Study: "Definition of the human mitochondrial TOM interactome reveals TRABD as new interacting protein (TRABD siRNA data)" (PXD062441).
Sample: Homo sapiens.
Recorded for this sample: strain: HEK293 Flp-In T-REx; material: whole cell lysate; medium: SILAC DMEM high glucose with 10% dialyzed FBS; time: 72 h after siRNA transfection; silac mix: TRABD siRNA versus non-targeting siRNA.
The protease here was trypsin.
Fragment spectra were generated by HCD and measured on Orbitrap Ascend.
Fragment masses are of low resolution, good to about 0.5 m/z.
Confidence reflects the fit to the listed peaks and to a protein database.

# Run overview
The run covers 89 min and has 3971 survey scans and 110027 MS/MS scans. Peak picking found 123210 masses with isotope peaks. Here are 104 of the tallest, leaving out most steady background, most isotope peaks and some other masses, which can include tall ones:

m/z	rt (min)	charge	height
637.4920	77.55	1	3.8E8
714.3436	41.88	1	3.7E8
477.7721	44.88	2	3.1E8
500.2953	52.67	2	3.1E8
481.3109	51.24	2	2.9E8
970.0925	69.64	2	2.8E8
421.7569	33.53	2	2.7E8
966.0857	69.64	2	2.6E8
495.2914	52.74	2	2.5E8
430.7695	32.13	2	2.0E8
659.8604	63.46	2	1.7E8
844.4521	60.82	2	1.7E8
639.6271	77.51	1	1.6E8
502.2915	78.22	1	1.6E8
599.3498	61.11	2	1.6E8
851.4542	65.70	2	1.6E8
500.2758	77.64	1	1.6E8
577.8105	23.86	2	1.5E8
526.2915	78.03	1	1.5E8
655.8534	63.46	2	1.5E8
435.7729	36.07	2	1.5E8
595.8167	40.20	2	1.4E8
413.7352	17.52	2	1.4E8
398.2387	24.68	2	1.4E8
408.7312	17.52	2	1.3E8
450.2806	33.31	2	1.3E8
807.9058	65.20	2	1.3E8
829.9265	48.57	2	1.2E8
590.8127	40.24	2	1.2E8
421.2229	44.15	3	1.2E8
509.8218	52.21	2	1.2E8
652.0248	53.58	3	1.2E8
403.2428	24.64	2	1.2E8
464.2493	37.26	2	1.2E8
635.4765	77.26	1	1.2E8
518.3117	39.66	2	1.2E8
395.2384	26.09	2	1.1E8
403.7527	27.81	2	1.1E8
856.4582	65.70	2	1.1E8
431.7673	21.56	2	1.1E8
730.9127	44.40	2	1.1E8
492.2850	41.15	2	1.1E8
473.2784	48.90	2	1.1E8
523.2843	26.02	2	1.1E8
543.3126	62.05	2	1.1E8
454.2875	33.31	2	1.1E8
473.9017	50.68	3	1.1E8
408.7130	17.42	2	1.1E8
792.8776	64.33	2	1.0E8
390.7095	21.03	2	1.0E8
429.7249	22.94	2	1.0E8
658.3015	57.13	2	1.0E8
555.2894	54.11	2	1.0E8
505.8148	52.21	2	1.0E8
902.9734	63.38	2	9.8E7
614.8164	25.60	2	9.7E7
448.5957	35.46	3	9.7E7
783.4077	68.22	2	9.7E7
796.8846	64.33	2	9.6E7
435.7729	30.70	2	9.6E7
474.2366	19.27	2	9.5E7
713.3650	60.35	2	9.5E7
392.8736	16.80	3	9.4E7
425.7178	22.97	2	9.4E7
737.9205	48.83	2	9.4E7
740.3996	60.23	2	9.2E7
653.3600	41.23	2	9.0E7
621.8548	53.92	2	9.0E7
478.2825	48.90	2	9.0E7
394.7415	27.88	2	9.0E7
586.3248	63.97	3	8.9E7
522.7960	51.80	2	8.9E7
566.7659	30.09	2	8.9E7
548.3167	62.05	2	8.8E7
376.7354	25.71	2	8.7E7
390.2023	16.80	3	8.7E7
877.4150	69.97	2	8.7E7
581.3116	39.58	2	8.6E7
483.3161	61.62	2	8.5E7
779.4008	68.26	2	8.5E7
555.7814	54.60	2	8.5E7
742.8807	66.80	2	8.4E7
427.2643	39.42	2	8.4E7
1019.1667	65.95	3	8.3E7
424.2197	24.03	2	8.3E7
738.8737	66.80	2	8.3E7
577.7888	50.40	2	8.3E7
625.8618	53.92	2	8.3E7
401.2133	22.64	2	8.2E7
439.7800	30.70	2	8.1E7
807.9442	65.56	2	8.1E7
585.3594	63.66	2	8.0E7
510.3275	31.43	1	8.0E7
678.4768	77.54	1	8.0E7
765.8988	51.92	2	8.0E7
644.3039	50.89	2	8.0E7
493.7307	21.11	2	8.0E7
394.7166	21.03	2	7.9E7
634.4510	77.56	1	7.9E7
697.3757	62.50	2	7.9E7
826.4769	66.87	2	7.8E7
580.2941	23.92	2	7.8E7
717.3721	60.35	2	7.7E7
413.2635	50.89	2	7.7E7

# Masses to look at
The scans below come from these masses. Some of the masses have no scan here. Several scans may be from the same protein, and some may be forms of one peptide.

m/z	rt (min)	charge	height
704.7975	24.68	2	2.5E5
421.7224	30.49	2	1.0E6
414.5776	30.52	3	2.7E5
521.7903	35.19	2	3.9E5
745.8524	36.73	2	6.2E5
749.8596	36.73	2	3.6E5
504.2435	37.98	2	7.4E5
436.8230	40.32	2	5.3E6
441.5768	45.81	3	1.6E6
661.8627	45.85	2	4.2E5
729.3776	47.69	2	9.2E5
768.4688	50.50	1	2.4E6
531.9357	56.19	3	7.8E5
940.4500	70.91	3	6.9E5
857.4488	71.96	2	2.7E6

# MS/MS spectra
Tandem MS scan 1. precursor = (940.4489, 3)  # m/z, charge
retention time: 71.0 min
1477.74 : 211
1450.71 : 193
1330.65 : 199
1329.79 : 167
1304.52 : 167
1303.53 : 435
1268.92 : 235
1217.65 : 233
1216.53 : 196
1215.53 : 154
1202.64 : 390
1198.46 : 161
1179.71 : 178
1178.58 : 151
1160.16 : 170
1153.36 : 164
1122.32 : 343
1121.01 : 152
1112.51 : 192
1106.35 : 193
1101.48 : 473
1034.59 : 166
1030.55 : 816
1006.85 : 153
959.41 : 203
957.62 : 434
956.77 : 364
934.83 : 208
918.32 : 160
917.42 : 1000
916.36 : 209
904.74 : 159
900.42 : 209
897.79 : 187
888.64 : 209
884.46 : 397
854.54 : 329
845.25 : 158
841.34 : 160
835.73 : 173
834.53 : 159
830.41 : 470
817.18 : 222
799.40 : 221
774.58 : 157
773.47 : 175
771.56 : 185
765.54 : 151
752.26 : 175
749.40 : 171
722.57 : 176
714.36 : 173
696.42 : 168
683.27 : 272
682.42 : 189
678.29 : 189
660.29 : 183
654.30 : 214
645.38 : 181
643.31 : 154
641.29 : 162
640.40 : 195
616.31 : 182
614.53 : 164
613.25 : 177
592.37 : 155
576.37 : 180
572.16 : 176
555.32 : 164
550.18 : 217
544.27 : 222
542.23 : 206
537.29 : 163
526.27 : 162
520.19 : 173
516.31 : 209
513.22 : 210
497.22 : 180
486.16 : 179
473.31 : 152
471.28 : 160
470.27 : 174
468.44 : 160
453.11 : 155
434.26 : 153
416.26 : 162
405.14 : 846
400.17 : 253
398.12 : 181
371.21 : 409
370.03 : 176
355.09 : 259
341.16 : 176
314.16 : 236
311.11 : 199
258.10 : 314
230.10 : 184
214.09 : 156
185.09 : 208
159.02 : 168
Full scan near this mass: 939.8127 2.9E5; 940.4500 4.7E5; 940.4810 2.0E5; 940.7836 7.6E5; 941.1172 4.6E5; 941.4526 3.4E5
ID: AVSTGVQAGIPMPC[Carbamidomethyl]FTTALSFYDGYR[Label:13C(6)15N(4)], 0.99
Interpreted peaks:
185.09  y1+ +R[Label:13C(6)15N(4)]
405.14  y3+ +GY
520.19  y4+ +D
683.27  y5+ +Y
830.41  y6+ +F
917.42  y7+ +S
1030.55  y8+ +L
1101.48  y9+ +A
1303.53  y11+ +TT
1450.71  y12+ +F
854.54  y14++ +PC[Carbamidomethyl]
258.10  b3+ +AVS
416.26  b5+ +TG
643.31  b7+ +VQ
714.36  b8+ +A
884.46  b10+ +GI
1112.51  b12+ +PM
341.16  b4-H2O+
497.22  b6-H2O+
230.10  a3+
1202.64  y10+ or y21++
918.32  y7+ 13C
1304.52  y11+ 13C

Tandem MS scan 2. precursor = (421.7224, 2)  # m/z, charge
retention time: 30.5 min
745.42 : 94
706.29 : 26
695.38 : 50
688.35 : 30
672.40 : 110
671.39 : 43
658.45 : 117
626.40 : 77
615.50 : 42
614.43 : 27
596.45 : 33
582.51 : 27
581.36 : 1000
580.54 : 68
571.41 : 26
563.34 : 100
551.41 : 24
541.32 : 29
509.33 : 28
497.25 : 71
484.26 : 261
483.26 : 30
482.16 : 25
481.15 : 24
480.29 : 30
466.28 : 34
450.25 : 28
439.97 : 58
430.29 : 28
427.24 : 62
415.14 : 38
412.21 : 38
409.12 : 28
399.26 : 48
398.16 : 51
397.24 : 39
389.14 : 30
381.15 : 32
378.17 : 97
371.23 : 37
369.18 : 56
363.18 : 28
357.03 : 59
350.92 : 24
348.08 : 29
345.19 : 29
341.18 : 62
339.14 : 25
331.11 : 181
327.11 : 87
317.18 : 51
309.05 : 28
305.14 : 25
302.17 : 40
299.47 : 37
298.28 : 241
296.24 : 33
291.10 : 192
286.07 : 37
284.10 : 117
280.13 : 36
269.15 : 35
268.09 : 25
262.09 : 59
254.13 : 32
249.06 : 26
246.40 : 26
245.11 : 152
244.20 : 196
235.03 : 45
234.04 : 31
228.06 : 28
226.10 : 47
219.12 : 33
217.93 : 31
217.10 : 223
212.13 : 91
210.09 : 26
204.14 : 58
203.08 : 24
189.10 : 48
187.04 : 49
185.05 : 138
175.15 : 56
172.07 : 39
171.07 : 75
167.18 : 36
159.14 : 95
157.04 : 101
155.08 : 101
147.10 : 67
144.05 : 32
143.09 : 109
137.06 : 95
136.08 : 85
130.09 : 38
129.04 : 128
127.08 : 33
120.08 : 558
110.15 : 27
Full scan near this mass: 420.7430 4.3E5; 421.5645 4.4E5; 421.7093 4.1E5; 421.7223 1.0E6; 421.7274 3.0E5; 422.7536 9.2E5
ID: FNPGELR[Label:13C(6)15N(4)], 0.99
Interpreted peaks:
185.05  y1+ +R[Label:13C(6)15N(4)]
298.28  y2+ +L
427.24  y3+ +E
484.26  y4+ +G
581.36  y5+ +P
291.10  y5++
695.38  y6+ +N
262.09  b2+ +FN
658.45  b6+
167.18  y1-H2O+
466.28  y4-H2O+
563.34  y5-H2O+
244.20  b2-H2O+
341.18  b3-H2O+
398.16  b4-H2O+
331.11  a3+
582.51  y5+ 13C

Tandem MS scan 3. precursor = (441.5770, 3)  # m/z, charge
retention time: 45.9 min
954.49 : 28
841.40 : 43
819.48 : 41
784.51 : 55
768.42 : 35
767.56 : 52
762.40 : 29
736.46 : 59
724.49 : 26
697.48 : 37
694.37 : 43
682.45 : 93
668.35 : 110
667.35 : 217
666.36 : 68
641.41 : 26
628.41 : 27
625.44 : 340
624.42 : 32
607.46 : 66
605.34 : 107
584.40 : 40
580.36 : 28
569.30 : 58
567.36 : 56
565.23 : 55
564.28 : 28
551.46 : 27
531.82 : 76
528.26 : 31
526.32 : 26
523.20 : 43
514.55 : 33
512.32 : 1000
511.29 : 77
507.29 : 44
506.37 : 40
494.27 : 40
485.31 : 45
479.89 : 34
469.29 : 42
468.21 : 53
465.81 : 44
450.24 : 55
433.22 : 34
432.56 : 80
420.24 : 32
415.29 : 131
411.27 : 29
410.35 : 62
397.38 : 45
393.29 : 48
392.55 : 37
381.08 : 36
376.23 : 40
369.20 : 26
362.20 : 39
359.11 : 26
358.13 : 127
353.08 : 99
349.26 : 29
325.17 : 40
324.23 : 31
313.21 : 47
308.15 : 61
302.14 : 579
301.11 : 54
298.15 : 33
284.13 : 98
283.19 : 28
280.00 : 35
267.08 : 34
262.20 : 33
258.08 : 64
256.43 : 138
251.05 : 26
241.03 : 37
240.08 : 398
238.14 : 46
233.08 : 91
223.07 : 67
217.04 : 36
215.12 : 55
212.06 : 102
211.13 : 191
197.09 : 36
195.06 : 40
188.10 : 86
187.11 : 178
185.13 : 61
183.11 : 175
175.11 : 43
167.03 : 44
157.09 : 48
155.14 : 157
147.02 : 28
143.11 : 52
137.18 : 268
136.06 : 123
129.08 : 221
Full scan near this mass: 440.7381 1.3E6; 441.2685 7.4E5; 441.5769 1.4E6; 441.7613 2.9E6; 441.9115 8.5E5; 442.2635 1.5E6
ID: LFNEHIEALTK[Label:13C(6)15N(2)], 0.99
Interpreted peaks:
155.14  y1+ +K[Label:13C(6)15N(2)]
256.43  y2+ +T
569.30  y5+ +EAL
682.45  y6+ +I
819.48  y7+ +H
605.34  y10++ +FNE
641.41  b5+
954.49  b8+ +IEA
137.18  y1-H2O+
358.13  b3-NH3+
233.08  a2+
359.11  b3-NH3+ 13C

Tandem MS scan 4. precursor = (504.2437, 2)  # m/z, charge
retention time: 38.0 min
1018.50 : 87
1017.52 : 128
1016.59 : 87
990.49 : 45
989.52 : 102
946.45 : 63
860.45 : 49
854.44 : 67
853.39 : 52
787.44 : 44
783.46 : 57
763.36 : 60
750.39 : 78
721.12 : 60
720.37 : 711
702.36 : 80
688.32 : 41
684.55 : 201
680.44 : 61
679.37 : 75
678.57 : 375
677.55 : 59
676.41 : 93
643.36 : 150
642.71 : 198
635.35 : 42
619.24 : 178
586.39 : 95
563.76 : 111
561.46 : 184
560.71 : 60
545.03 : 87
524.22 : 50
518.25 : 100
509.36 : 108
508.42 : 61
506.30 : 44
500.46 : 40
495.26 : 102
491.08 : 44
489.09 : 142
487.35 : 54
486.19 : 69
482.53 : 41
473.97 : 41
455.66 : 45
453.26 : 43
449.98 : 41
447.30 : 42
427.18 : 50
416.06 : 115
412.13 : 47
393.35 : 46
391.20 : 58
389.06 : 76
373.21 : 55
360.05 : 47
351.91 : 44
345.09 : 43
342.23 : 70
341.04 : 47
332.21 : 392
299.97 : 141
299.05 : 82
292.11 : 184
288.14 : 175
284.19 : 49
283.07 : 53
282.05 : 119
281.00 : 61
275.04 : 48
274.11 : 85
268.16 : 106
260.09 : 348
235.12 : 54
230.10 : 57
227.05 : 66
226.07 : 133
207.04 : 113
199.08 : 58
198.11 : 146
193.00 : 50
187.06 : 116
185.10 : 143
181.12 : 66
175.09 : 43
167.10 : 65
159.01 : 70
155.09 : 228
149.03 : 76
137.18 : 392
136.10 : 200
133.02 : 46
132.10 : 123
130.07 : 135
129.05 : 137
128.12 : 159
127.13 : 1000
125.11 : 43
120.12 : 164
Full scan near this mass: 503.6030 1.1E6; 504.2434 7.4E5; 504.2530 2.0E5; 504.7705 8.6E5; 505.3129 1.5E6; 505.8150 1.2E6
ID: TWTTADFR[Label:13C(6)15N(4)], 0.99
Interpreted peaks:
185.10  y1+ +R[Label:13C(6)15N(4)]
332.21  y2+ +F
447.30  y3+ +D
518.25  y4+ +A
619.24  y5+ +T
720.37  y6+ +T
288.14  b2+ +TW
676.41  b6+
167.10  y1-H2O+
702.36  y6-H2O+
260.09  a2+
495.26  precursor-H2O++
120.12  immonium F
159.01  immonium W

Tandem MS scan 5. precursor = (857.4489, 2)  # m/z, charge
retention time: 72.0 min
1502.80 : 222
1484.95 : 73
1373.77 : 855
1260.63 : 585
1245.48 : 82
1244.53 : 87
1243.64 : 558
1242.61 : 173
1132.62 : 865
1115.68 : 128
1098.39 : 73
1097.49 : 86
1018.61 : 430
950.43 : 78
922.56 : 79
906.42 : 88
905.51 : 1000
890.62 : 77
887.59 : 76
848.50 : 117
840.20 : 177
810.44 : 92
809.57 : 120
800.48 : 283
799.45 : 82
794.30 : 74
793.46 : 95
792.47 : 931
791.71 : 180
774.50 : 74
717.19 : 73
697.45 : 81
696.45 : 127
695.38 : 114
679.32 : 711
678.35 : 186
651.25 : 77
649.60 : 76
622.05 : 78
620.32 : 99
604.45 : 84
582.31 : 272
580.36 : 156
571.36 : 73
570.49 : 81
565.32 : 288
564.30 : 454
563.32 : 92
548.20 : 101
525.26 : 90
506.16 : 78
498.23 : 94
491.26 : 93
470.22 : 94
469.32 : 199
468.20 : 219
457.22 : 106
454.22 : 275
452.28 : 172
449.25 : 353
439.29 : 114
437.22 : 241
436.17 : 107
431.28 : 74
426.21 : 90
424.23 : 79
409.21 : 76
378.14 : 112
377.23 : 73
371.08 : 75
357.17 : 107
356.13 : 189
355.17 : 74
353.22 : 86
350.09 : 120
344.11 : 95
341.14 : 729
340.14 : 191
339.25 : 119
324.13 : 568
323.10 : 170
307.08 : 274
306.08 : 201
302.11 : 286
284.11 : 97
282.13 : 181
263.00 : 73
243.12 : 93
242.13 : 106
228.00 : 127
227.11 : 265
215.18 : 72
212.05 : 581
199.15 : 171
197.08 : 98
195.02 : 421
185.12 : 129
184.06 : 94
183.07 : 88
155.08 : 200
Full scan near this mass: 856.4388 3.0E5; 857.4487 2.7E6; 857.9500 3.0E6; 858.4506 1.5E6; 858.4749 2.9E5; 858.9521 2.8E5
ID: NPELQNLLLDDFFK[Label:13C(6)15N(2)], 0.99
Interpreted peaks:
155.08  y1+ +K[Label:13C(6)15N(2)]
302.11  y2+ +F
449.25  y3+ +F
564.30  y4+ +D
679.32  y5+ +D
792.47  y6+ +L
905.51  y7+ +L
1018.61  y8+ +L
1132.62  y9+ +N
1260.63  y10+ +Q
1373.77  y11+ +L
1502.80  y12+ +E
800.48  y13++ +P
212.05  b2+ +NP
341.14  b3+ +E
454.22  b4+ +L
582.31  b5+ +Q
696.45  b6+ +N
809.57  b7+ +L
922.56  b8+ +L
284.11  y2-H2O+
431.28  y3-H2O+
774.50  y6-H2O+
887.59  y7-H2O+
1243.64  y10-NH3+
622.05  y10-H2O++
195.02  b2-NH3+
323.10  b3-H2O+
324.13  b3-NH3+
436.17  b4-H2O+
437.22  b4-NH3+
678.35  b6-H2O+
184.06  a2+
426.21  a4+
848.50  precursor-H2O++
793.46  y6+ 13C
906.42  y7+ 13C
1244.53  y10-NH3+ 13C

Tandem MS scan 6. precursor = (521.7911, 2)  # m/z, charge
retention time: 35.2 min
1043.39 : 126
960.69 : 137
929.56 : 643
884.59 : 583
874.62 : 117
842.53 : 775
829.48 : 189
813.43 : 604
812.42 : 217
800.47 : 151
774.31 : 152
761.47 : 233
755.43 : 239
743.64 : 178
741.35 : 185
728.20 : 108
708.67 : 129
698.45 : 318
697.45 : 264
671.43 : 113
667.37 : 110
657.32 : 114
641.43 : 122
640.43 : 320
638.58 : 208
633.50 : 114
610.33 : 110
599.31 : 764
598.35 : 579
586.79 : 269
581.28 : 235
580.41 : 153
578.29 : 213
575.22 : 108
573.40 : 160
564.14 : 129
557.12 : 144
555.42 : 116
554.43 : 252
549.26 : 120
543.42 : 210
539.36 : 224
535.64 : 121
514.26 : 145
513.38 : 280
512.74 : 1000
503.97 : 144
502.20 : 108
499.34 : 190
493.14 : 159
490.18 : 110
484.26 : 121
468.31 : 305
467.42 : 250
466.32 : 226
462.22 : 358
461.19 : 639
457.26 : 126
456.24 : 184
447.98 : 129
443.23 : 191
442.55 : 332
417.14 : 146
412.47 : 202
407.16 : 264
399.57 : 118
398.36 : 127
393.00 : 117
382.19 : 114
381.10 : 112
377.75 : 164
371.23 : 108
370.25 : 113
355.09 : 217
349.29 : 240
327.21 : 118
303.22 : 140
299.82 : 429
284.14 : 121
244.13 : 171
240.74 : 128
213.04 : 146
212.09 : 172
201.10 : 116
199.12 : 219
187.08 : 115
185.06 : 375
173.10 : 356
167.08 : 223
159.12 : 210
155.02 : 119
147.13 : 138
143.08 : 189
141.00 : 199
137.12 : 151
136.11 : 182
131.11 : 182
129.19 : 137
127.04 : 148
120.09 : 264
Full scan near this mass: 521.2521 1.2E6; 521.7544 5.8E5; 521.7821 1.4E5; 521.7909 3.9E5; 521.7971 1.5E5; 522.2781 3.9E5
ID: LSSDTALLGR[Label:13C(6)15N(4)], 0.99
Interpreted peaks:
185.06  y1+ +R[Label:13C(6)15N(4)]
468.31  y4+ +LLG
539.36  y5+ +A
640.43  y6+ +T
755.43  y7+ +D
842.53  y8+ +S
929.56  y9+ +S
201.10  b2+ +LS
575.22  b6+
173.10  a2+
512.74  precursor-H2O++
641.43  y6+ 13C

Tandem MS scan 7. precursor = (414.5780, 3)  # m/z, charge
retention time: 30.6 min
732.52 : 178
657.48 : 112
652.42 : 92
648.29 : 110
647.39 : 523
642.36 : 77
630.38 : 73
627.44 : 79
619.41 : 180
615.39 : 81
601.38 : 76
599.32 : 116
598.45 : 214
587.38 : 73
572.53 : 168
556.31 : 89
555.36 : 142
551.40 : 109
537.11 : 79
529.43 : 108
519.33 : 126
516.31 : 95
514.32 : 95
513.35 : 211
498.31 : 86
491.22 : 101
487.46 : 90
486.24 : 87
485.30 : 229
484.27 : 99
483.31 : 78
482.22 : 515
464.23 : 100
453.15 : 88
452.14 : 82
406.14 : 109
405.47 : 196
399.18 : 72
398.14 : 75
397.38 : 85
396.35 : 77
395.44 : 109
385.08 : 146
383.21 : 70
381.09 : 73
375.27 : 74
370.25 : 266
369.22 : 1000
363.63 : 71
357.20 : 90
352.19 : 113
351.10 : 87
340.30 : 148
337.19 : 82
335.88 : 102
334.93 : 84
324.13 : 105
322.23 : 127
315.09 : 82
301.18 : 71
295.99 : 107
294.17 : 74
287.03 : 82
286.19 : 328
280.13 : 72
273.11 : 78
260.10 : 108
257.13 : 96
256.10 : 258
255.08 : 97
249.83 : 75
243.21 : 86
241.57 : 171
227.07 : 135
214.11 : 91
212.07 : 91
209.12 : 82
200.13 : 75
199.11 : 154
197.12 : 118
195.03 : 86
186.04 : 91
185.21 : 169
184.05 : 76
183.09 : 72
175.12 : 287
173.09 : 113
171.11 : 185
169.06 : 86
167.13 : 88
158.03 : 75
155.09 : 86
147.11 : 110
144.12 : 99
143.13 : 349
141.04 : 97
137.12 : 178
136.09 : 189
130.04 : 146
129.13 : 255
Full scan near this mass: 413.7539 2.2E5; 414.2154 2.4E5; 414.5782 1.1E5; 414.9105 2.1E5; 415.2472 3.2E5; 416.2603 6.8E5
ID: LR[Label:13C(6)15N(4)]PAAAGLPEAR[Label:13C(6)15N(4)], 0.99
Interpreted peaks:
256.10  y2+ +AR[Label:13C(6)15N(4)]
385.08  y3+ +E
482.22  y4+ +P
652.42  y6+ +GL
280.13  b2+ +LR[Label:13C(6)15N(4)]
519.33  b5+ +PAA
647.39  b7+ +AG
324.13  b7++
529.43  b11++
167.13  y1-H2O+
464.23  y4-H2O+
483.31  y4+ 13C
648.29  b7+ 13C

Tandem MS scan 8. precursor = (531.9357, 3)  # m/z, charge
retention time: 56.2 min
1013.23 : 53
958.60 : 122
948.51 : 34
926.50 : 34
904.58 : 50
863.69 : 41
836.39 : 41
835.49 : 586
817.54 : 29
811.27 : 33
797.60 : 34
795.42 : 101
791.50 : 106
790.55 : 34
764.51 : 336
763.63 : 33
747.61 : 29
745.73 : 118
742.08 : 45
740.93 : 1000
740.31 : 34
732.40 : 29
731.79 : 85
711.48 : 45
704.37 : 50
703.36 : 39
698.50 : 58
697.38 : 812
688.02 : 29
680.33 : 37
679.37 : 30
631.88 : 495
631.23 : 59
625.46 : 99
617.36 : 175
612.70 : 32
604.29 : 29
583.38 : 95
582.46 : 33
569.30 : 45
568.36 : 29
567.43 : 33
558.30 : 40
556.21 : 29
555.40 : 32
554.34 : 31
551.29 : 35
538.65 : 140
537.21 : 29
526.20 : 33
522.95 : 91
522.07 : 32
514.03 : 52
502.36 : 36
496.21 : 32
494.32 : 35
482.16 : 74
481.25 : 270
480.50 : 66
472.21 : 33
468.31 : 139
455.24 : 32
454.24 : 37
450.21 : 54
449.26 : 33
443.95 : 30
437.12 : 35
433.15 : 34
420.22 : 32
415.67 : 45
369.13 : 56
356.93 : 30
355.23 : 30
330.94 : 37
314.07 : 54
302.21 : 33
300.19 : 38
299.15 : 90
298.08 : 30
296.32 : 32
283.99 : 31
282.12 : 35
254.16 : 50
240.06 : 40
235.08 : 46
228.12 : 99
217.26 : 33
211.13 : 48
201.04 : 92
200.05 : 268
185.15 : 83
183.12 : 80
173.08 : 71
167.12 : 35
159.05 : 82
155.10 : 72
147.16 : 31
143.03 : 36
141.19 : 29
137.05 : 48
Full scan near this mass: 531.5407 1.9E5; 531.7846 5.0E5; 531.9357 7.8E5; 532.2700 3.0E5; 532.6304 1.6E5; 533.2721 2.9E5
ID: LSMWDR[Label:13C(6)15N(4)]PDDLIGR[Label:13C(6)15N(4)], 0.99
Interpreted peaks:
185.15  y1+ +R[Label:13C(6)15N(4)]
355.23  y3+ +IG
468.31  y4+ +L
583.38  y5+ +D
795.42  y7+ +PD
481.25  y8++ +R[Label:13C(6)15N(4)]
538.65  y9++ +D
631.88  y10++ +W
697.38  y11++ +M
740.93  y12++ +S
731.79  y12-H2O++
183.12  b2-H2O+
159.05  immonium W

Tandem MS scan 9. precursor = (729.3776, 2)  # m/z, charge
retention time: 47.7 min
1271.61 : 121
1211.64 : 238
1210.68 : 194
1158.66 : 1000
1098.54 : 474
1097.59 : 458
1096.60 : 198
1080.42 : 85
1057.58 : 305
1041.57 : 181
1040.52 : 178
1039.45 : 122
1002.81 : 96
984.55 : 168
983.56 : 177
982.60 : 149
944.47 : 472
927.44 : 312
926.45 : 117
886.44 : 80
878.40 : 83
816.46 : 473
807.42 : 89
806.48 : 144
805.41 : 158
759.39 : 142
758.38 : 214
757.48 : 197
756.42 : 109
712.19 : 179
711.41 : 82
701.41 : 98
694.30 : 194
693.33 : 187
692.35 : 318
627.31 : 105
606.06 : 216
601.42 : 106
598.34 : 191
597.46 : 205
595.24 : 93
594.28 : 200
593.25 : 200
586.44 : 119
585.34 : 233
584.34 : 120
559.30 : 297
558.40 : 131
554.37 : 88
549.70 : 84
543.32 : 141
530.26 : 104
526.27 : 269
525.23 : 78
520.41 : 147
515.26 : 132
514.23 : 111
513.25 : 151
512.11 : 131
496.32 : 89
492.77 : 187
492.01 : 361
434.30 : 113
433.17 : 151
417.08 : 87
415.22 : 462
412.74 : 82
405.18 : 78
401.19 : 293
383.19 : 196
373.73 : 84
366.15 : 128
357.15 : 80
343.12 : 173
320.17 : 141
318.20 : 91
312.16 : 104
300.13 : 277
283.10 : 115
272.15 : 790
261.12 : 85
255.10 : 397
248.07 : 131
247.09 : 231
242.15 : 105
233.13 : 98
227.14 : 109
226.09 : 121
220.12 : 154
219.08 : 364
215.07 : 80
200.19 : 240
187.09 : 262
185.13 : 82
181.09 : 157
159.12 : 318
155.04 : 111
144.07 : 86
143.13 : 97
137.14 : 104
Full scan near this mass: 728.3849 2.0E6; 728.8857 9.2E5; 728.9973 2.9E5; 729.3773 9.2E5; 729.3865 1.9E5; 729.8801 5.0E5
ID: WLTIQSGEQPYK[Label:13C(6)15N(2)], 0.99
Interpreted peaks:
155.04  y1+ +K[Label:13C(6)15N(2)]
318.20  y2+ +Y
415.22  y3+ +P
543.32  y4+ +Q
816.46  y7+ +SGE
944.47  y8+ +Q
1057.58  y9+ +I
1158.66  y10+ +T
1271.61  y11+ +L
300.13  b2+ +WL
401.19  b3+ +T
137.14  y1-H2O+
525.23  y4-H2O+
526.27  y4-NH3+
926.45  y8-H2O+
927.44  y8-NH3+
1040.52  y9-NH3+
383.19  b3-H2O+
496.32  b4-H2O+
272.15  a2+
711.41  b6-H2O+ or y6-H2O+

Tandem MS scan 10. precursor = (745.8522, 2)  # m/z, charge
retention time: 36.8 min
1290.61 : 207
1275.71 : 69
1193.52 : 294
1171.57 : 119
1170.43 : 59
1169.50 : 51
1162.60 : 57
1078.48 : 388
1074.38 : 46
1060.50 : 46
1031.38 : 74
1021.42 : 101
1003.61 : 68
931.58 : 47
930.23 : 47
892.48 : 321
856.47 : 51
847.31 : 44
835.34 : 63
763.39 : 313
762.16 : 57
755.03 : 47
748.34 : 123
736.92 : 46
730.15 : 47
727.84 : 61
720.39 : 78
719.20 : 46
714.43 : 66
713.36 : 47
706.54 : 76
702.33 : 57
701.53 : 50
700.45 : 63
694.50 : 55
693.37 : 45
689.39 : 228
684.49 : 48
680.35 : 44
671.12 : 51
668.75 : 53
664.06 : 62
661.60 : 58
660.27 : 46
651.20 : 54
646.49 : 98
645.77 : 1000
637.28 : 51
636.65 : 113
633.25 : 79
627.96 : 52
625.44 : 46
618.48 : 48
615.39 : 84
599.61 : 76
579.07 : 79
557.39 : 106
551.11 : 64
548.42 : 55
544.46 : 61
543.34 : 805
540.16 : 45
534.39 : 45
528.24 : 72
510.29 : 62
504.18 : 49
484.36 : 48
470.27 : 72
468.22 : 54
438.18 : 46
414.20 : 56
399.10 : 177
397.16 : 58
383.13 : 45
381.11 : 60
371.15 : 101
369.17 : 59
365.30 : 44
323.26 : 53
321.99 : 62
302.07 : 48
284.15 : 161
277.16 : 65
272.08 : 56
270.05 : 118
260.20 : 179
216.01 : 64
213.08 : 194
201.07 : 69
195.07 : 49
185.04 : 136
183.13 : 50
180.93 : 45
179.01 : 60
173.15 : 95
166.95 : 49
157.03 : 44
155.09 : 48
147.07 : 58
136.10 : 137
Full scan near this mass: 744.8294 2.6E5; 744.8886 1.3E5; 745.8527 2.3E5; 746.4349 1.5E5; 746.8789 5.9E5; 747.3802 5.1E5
ID: ISPDGEEGYPGELK, 0.99
Interpreted peaks:
147.07  y1+ +K
260.20  y2+ +L
543.34  y5+ +PGE
763.39  y7+ +GY
892.48  y8+ +E
1021.42  y9+ +E
1078.48  y10+ +G
1193.52  y11+ +D
1290.61  y12+ +P
645.77  y12++
201.07  b2+ +IS
470.27  b5+ +PDG
371.15  y3-H2O+
1060.50  y10-H2O+
183.13  b2-H2O+
173.15  a2+
270.05  a3+
689.39  y6-NH3+ or y13++
136.10  immonium Y
544.46  y5+ 13C

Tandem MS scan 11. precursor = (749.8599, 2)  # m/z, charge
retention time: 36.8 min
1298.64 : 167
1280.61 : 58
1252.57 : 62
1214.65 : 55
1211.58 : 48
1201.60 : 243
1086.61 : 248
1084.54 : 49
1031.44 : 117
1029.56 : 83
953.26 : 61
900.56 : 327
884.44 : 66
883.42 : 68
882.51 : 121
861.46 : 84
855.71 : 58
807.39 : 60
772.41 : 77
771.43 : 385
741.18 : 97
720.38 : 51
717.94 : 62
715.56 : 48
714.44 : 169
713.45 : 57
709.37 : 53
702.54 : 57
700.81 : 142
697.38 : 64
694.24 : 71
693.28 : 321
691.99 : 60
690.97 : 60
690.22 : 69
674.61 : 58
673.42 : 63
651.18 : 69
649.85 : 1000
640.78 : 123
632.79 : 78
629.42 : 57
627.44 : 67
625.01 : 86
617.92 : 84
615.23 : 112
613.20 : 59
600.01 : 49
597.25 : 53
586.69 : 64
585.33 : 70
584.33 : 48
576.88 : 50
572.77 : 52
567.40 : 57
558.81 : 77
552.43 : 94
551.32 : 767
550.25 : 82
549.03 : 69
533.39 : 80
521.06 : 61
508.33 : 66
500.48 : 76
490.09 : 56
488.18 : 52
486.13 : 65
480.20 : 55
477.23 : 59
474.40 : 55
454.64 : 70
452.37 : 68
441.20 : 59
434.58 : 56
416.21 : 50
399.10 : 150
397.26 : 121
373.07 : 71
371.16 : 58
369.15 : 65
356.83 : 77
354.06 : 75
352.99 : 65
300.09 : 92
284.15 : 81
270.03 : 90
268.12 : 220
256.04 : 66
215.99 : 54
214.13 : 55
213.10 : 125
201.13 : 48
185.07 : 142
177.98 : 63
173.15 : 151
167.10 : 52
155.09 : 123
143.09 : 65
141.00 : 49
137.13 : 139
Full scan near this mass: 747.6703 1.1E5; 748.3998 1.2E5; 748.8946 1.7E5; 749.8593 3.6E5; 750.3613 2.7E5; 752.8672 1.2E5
Relative to scan 10, the neutral mass is about 8.02 Da heavier. Shared peaks include that scan's b2+. Shifted by that mass: scan 10's y1+ to 155.09, y2+ to 268.12, y5+ to 551.32, y7+ to 771.43, y8+ to 900.56.
ID: ISPDGEEGYPGELK[Label:13C(6)15N(2)], 0.99
Interpreted peaks:
155.09  y1+ +K[Label:13C(6)15N(2)]
268.12  y2+ +L
397.26  y3+ +E
551.32  y5+ +PG
714.44  y6+ +Y
771.43  y7+ +G
900.56  y8+ +E
1029.56  y9+ +E
1086.61  y10+ +G
1201.60  y11+ +D
1298.64  y12+ +P
649.85  y12++
693.28  y13++ +S
201.13  b2+ +IS
137.13  y1-H2O+
533.39  y5-H2O+
697.38  y6-NH3+
882.51  y8-H2O+
1280.61  y12-H2O+
640.78  y12-H2O++
1084.54  b11-H2O+
173.15  a2+
741.18  precursor-H2O++
552.43  y5+ 13C
715.56  y6+ 13C
772.41  y7+ 13C

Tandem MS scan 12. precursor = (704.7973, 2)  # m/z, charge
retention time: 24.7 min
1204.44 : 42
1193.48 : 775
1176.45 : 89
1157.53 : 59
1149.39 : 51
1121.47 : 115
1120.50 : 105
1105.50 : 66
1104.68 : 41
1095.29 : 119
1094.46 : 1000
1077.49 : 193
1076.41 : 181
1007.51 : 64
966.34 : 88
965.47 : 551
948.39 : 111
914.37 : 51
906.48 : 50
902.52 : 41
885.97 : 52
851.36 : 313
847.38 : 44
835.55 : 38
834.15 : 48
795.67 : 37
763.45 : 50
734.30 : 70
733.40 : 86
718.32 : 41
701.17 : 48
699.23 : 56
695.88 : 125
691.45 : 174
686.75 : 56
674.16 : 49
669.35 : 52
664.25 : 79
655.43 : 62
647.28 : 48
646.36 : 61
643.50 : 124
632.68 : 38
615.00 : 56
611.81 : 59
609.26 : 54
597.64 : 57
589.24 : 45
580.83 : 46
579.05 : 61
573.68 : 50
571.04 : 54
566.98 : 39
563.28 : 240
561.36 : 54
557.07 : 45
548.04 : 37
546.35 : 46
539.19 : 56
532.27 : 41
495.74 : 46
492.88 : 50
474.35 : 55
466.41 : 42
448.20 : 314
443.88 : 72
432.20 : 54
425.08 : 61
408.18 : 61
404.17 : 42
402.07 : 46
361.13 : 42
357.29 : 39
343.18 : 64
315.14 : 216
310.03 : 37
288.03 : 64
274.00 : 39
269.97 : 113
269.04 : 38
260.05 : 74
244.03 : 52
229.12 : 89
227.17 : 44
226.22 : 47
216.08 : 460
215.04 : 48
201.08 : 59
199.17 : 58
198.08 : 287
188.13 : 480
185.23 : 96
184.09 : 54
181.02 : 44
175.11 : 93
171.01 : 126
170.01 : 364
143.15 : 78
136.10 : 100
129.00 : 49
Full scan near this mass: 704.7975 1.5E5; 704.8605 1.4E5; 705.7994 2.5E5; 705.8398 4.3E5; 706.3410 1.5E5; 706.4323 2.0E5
ID: [Carbamidomethyl]-SAVENC[Carbamidomethyl]QDSWR, 0.85
Interpreted peaks:
175.11  y1+ +R
361.13  y2+ +W
448.20  y3+ +S
563.28  y4+ +D
691.45  y5+ +Q
851.36  y6+ +C[Carbamidomethyl]
965.47  y7+ +N
1094.46  y8+ +E
1193.48  y9+ +V
216.08  b2+ +[Carbamidomethyl]-SA
315.14  b3+ +V
718.32  b6+ +ENC[Carbamidomethyl]
343.18  y2-H2O+
948.39  y7-NH3+
1076.41  y8-H2O+
1077.49  y8-NH3+
1176.45  y9-NH3+
198.08  b2-H2O+
701.17  b6-NH3+
188.13  a2+
695.88  precursor-H2O++
966.34  y7+ 13C
1095.29  y8+ 13C

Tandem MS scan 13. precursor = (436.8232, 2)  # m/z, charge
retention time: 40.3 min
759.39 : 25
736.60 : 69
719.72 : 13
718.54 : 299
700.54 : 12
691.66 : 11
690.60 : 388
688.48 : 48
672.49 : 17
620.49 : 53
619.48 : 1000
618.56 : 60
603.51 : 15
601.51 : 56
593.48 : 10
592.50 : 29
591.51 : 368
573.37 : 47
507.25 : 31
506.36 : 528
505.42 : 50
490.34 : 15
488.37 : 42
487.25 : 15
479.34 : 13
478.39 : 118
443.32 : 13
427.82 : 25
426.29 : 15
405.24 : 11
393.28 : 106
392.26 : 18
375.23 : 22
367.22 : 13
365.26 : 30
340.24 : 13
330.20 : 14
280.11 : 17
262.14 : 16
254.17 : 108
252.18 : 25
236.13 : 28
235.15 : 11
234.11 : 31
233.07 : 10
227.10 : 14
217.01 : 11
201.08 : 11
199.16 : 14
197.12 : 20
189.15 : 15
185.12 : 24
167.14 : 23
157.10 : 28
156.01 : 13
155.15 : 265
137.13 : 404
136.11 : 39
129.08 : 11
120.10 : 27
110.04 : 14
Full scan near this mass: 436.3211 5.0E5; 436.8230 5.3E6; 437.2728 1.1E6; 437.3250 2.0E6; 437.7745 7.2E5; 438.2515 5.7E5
ID: R[Label:13C(6)15N(4)]IILLVK[Label:13C(6)15N(2)], 0.99
Interpreted peaks:
155.15  y1+ +K[Label:13C(6)15N(2)]
254.17  y2+ +V
393.28  b3+ +R[Label:13C(6)15N(4)]II
506.36  b4+ +L
619.48  b5+ +L
718.54  b6+ +V
137.13  y1-H2O+
236.13  y2-H2O+
688.48  y6-H2O+
375.23  b3-H2O+
488.37  b4-H2O+
601.51  b5-H2O+
252.18  a2+
365.26  a3+
478.39  a4+
591.51  a5+
427.82  precursor-H2O++
507.25  b4+ 13C
620.49  b5+ 13C
719.72  b6+ 13C

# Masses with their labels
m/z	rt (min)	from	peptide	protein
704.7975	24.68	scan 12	[Carbamidomethyl]-SAVENC[Carbamidomethyl]QDSWR	PGD
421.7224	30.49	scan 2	FNPGELR[Label:13C(6)15N(4)]	TCERG1
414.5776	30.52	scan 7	LR[Label:13C(6)15N(4)]PAAAGLPEAR[Label:13C(6)15N(4)]	ABCB10
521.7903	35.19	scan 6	LSSDTALLGR[Label:13C(6)15N(4)]	ABCB10
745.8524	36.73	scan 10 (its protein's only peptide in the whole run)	ISPDGEEGYPGELK	GALM (rests on one peptide)
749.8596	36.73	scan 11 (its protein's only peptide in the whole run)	ISPDGEEGYPGELK[Label:13C(6)15N(2)]	GALM (rests on one peptide)
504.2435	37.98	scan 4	TWTTADFR[Label:13C(6)15N(4)]	AKAP8L
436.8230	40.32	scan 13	R[Label:13C(6)15N(4)]IILLVK[Label:13C(6)15N(2)]	PGD
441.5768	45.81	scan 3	LFNEHIEALTK[Label:13C(6)15N(2)]	TCERG1
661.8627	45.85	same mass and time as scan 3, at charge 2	LFNEHIEALTK[Label:13C(6)15N(2)]	TCERG1
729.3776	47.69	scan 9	WLTIQSGEQPYK[Label:13C(6)15N(2)]	NDUFS5
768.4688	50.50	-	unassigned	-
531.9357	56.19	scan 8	LSMWDR[Label:13C(6)15N(4)]PDDLIGR[Label:13C(6)15N(4)]	TCERG1
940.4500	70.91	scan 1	AVSTGVQAGIPMPC[Carbamidomethyl]FTTALSFYDGYR[Label:13C(6)15N(4)]	PGD
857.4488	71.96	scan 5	NPELQNLLLDDFFK[Label:13C(6)15N(2)]	PGD

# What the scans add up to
- Scans 1, 5, 12 and 13: 4 peptides of 6-phosphogluconate dehydrogenase, decarboxylating (PGD, P52209). These scans cover residues 70-76, 383-407 and 409-434 of its 483 residues.
- Scans 2, 3 and 8: 3 peptides of Transcription elongation regulator 1 (TCERG1, O14776). These scans cover residues 14-20, 553-565 and 945-955 of its 1098 residues.
- Scans 6 and 7: 2 peptides of ATP-binding cassette sub-family B member 10, mitochondrial (ABCB10, Q9NRK6). These scans cover residues 147-158 and 275-284 of its 738 residues.